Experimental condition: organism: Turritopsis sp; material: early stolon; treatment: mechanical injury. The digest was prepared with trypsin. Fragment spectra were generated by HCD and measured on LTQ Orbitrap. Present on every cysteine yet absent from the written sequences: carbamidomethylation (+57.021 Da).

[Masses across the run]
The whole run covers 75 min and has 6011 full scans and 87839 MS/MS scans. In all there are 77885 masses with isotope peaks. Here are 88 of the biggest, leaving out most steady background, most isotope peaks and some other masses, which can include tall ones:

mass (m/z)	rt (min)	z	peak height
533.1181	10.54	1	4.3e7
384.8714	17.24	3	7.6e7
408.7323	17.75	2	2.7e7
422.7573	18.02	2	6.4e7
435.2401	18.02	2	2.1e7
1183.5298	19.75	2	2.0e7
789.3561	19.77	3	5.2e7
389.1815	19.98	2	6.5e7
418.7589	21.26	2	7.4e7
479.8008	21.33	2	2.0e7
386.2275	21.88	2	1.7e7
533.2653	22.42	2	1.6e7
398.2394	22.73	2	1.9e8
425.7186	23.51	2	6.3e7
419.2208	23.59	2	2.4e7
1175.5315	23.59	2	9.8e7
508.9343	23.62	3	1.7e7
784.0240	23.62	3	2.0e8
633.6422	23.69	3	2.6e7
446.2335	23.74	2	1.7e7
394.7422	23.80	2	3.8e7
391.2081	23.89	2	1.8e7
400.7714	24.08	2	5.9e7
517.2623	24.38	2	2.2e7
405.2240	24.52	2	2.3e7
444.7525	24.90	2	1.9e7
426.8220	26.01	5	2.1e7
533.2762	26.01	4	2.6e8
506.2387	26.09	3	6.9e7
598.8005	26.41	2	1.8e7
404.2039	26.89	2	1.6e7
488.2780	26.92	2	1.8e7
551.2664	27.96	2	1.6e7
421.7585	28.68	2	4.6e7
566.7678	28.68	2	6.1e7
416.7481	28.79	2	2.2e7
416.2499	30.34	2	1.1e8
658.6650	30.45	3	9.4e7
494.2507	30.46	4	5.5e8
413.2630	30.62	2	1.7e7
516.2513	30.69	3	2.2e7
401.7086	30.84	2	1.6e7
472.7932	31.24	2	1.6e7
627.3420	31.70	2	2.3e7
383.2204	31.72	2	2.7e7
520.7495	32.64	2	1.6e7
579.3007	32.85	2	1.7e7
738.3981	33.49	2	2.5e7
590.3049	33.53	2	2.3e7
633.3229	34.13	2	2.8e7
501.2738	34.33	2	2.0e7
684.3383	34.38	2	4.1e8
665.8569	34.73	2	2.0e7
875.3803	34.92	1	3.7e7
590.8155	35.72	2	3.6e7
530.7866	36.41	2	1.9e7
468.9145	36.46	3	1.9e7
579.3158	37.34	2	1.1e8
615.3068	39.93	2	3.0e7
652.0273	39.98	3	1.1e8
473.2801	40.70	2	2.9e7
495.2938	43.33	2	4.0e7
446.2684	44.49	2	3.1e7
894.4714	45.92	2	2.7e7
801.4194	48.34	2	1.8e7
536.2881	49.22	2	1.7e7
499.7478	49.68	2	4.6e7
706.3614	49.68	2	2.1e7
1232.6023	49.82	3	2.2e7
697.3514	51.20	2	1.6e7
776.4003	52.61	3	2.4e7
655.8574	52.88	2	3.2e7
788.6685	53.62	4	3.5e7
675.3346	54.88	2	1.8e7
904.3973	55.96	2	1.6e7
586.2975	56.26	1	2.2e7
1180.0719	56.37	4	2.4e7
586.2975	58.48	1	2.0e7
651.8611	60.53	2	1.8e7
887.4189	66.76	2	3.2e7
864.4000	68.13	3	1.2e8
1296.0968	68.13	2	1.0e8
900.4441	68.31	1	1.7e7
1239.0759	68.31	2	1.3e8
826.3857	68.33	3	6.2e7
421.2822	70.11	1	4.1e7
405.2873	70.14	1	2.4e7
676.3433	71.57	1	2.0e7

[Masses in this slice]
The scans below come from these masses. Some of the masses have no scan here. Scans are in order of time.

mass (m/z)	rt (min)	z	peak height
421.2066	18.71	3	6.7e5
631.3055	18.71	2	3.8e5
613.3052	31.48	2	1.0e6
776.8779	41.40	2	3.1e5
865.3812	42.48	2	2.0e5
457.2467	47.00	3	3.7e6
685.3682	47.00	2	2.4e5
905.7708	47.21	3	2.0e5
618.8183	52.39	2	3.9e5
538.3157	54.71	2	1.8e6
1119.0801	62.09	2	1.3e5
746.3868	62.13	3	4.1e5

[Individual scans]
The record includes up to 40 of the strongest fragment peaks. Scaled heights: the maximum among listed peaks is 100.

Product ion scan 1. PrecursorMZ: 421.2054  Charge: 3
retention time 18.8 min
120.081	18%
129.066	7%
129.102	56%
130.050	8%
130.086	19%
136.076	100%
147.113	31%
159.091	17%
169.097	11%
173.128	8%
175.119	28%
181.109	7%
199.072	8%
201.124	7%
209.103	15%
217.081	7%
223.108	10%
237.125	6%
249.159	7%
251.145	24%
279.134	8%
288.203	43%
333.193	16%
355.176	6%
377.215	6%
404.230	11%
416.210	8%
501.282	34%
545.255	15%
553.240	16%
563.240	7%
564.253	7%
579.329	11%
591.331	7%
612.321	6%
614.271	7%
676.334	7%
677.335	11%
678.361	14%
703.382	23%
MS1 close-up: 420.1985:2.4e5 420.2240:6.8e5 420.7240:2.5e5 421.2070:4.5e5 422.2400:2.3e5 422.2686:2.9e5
Peak annotations: 147.113 y1 +K, 333.193 y2 +W, 404.230 y3 +A, 501.282 y4 +P, 251.145 y4++, 416.210 b4, 545.255 b5 +E, 129.102 y1-H2O, 130.086 y1-NH3, 612.321 y5-H2O, 614.271 b6-H2O, 355.176 int. PAW, 159.091 imm(W)
Possible identities:
* KESAESEPAWK: 99%

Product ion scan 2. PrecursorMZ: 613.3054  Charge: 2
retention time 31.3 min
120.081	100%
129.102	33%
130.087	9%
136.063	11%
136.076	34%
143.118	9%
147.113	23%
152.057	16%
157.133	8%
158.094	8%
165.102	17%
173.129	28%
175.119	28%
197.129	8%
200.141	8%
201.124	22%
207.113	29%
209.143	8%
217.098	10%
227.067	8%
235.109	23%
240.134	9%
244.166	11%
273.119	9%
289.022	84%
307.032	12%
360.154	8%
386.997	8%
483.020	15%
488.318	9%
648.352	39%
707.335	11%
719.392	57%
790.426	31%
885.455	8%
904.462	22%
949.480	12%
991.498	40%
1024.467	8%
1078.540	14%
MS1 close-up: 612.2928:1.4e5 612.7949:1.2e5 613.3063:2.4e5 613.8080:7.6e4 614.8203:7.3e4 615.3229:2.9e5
Peak annotations: 175.119 y1 +R, 488.318 y4 +TVL, 648.352 y5 +C, 719.392 y6 +A, 790.426 y7 +A, 904.462 y8 +N, 991.498 y9 +S, 1078.540 y10 +S, 235.109 b2 +FS, 158.094 y1-NH3, 217.098 b2-H2O, 207.113 a2, 173.129 int. TV-CO, 201.124 int. TV, 273.119 int. SNA, 360.154 int. SSNA, 120.081 imm(F)
Possible identities:
* FSSNAACTVLR: 99%

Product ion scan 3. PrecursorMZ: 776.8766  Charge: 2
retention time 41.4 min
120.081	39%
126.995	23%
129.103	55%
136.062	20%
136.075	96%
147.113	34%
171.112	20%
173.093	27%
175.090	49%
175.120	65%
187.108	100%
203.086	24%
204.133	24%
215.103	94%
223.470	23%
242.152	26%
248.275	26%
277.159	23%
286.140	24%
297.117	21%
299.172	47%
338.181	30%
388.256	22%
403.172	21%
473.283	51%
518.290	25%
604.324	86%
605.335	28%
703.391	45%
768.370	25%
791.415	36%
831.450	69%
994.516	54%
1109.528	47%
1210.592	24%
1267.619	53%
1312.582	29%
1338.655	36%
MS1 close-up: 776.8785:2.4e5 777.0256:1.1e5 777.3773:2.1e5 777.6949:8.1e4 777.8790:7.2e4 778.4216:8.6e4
Peak annotations: 175.120 y1 +R, 473.283 y5, 604.324 y6 +M, 703.391 y7 +V, 831.450 y8 +Q, 994.516 y9 +Y, 1210.592 y11 +TD, 1267.619 y12 +G, 1338.655 y13 +A, 215.103 b2 +DV, 286.140 b3 +A, 187.108 a2, 768.370 precursor-NH3++, 171.112 int. VA, 242.152 int. AAV, 299.172 int. GAAV, 136.075 imm(Y)
Possible identities:
* DVAGTDYQVMGAAVR: 99%

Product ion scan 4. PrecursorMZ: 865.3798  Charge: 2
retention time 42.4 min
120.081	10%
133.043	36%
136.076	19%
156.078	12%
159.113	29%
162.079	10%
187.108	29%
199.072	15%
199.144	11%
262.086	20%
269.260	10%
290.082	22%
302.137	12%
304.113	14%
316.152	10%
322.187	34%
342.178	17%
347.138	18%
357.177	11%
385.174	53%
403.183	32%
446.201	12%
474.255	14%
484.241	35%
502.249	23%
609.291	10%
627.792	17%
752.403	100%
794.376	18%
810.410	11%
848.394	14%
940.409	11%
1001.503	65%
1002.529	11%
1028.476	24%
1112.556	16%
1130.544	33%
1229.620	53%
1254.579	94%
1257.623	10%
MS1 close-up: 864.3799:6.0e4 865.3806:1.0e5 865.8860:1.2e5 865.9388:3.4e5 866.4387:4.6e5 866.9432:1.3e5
Peak annotations: 322.187 y2 +FR, 609.291 y5 +ATD, 794.376 y7 +AN, 1028.476 y9 +SF, 1254.579 y11 +PE, 627.792 y11++, 187.108 b2 +SV, 347.138 b3 +C, 159.113 a2, 120.081 imm(F), 133.043 imm(C(cam))
Possible identities:
* SVCEPESFANATDFR: 99%

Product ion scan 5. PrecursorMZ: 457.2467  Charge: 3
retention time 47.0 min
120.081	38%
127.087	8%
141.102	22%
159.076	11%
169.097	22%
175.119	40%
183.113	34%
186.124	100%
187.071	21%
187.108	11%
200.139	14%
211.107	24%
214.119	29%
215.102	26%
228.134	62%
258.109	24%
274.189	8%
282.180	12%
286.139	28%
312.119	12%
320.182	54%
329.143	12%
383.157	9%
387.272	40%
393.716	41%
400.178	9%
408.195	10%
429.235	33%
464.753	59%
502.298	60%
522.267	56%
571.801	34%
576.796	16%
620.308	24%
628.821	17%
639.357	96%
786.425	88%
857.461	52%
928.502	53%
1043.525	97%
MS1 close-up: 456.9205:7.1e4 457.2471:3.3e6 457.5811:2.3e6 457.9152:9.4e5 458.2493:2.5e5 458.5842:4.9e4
Peak annotations: 175.119 y1 +R, 274.189 y2 +V, 387.272 y3 +L, 502.298 y4 +D, 639.357 y5 +H, 320.182 y5++, 786.425 y6 +F, 393.716 y6++, 857.461 y7 +A, 429.235 y7++, 928.502 y8 +A, 464.753 y8++, 1043.525 y9 +D, 522.267 y9++, 571.801 y10++ +V, 628.821 y11++ +N, 228.134 b2 +IN, 620.308 y11-NH3++, 211.107 b2-NH3, 200.139 a2, 159.076 int. DA-CO, 186.124 int. NV-CO, 187.071 int. DA, 187.108 int. VD-CO, 214.119 int. NV, 215.102 int. VD, 258.109 int. DAA, 286.139 int. VDA, 329.143 int. NVD, 120.081 imm(F)
Possible identities:
* INVDAAFHDLVR: 99%

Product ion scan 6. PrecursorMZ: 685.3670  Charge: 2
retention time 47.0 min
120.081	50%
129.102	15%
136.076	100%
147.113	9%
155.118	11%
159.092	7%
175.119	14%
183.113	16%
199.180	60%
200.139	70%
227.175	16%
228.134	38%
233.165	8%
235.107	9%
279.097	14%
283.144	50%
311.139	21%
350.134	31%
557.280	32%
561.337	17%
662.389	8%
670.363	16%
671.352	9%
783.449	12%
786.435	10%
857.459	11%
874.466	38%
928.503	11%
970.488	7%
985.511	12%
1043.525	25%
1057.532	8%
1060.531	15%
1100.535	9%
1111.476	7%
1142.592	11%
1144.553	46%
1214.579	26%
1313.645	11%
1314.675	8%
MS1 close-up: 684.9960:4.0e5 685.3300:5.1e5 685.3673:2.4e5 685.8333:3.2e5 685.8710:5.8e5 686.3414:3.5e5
Same neutral mass as scan 5, at another charge and at about the same time. Recurring here: that scan's b2, y1, y6, y7, y8 and y9.
Peak annotations: 175.119 y1 +R, 786.435 y6, 857.459 y7 +A, 928.503 y8 +A, 1043.525 y9 +D, 1142.592 y10 +V, 228.134 b2 +IN, 200.139 a2, 120.081 imm(F)
Possible identities:
* INVDAAFHDLVR: 99%

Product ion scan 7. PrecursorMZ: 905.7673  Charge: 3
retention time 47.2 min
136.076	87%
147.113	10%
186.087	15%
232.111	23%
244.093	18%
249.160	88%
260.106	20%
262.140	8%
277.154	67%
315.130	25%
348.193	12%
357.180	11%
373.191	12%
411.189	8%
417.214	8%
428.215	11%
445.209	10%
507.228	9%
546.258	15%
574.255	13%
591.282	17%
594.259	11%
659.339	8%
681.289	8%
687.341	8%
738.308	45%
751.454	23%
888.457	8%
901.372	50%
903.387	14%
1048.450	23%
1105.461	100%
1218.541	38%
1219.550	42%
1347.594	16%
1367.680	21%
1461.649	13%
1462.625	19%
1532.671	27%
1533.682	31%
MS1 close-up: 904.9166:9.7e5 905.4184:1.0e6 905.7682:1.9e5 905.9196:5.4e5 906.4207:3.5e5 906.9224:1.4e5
Peak annotations: 147.113 y1 +K, 1367.680 y12, 260.106 b2 +CV, 373.191 b3 +L, 232.111 a2
Possible identities:
* CVLIDESTQATEPECMVPIVHGTK selected as M+1: 55%

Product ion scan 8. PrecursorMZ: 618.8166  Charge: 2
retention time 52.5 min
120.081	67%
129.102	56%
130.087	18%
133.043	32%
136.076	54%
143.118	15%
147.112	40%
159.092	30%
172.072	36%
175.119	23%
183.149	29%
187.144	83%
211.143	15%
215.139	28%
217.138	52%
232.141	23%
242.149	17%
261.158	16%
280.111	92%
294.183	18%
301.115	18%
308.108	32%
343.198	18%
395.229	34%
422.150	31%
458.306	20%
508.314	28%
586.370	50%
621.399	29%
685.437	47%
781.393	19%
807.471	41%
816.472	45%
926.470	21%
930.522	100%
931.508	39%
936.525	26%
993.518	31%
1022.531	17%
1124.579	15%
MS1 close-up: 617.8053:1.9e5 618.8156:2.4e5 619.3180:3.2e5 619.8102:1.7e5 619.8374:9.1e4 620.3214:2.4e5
Peak annotations: 147.112 y1 +K, 294.183 y2 +F, 395.229 y3 +T, 508.314 y4 +I, 621.399 y5 +L, 807.471 y6 +W, 936.525 y7 +E, 172.072 b2 +NG, 301.115 b3 +E, 129.102 y1-H2O, 130.087 y1-NH3, 120.081 imm(F), 159.092 imm(W)
Possible identities:
* NGEEWLITFK: 99%

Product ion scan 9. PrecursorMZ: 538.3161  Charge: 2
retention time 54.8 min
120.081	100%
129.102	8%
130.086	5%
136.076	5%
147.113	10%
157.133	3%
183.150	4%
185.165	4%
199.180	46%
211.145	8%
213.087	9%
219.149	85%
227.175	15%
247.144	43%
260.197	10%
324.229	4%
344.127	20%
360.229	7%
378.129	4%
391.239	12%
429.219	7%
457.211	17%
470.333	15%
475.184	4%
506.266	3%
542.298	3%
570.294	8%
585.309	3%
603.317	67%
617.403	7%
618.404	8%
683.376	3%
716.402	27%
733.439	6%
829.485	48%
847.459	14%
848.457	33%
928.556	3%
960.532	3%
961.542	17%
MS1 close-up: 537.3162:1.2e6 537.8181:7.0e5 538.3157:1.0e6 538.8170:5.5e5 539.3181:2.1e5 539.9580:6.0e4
Peak annotations: 147.113 y1 +K, 260.197 y2 +L, 391.239 y3 +M, 506.266 y4 +D, 603.317 y5 +P, 716.402 y6 +L, 829.485 y7 +I, 928.556 y8 +V, 247.144 b2 +FV, 360.229 b3 +I, 129.102 y1-H2O, 130.086 y1-NH3, 585.309 y5-H2O, 219.149 a2, 183.150 int. LP-CO, 199.180 int. IL-CO, 211.145 int. LP, 213.087 int. PD, 227.175 int. IL, 324.229 int. ILP, 344.127 int. PDM, 457.211 int. LPDM, 120.081 imm(F)
Possible identities:
* FVILPDMLK: 99%

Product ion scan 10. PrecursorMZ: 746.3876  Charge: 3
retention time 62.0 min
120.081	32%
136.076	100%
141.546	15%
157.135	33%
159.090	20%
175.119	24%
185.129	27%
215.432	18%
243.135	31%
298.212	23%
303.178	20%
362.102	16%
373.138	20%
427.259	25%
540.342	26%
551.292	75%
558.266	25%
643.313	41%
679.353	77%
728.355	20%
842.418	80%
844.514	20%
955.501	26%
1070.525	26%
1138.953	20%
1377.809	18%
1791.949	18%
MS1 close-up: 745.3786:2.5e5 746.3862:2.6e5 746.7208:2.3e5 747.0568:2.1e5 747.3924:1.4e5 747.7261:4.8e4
Peak annotations: 175.119 y1 +R, 303.178 y2 +Q, 551.292 y4 +TF, 679.353 y5 +Q, 842.418 y6 +Y, 955.501 y7 +L, 1070.525 y8 +D, 185.129 b2 +AL, 298.212 b3 +L, 427.259 b4 +E, 540.342 b5 +L, 157.135 a2, 243.135 int. LE, 373.138 int. QED, 120.081 imm(F), 136.076 imm(Y)
Possible identities:
* ALLELQLEQEDLYQTFQR: 99%

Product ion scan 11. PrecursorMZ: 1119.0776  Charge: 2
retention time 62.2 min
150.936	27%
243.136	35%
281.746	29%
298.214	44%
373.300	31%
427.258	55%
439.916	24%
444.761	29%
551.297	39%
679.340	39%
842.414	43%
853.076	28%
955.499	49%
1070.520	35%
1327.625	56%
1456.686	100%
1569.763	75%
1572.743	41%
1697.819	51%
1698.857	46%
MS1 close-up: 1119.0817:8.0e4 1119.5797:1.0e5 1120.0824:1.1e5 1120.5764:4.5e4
The same neutral mass as scan 10, at another charge and at about the same time. Shared peaks include that scan's b3, b4, y4, y5, y6, y7 and y8.
Peak annotations: 551.297 y4, 679.340 y5 +Q, 842.414 y6 +Y, 955.499 y7 +L, 1070.520 y8 +D, 1327.625 y10 +QE, 1456.686 y11 +E, 1569.763 y12 +L, 1697.819 y13 +Q, 298.214 b3 +ALL, 427.258 b4 +E, 243.136 int. LE
Possible identities:
* ALLELQLEQEDLYQTFQR: 99%

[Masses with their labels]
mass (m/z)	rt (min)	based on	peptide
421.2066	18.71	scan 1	KESAESEPAWK
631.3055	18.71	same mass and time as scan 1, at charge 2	KESAESEPAWK
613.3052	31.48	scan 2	FSSNAACTVLR
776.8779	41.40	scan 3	DVAGTDYQVMGAAVR
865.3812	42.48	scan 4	SVCEPESFANATDFR
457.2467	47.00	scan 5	INVDAAFHDLVR
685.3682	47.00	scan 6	INVDAAFHDLVR
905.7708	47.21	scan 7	CVLIDESTQATEPECMVPIVHGTK selected as M+1 (uncertain)
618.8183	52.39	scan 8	NGEEWLITFK
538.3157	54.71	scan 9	FVILPDMLK
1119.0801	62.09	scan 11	ALLELQLEQEDLYQTFQR
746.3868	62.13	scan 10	ALLELQLEQEDLYQTFQR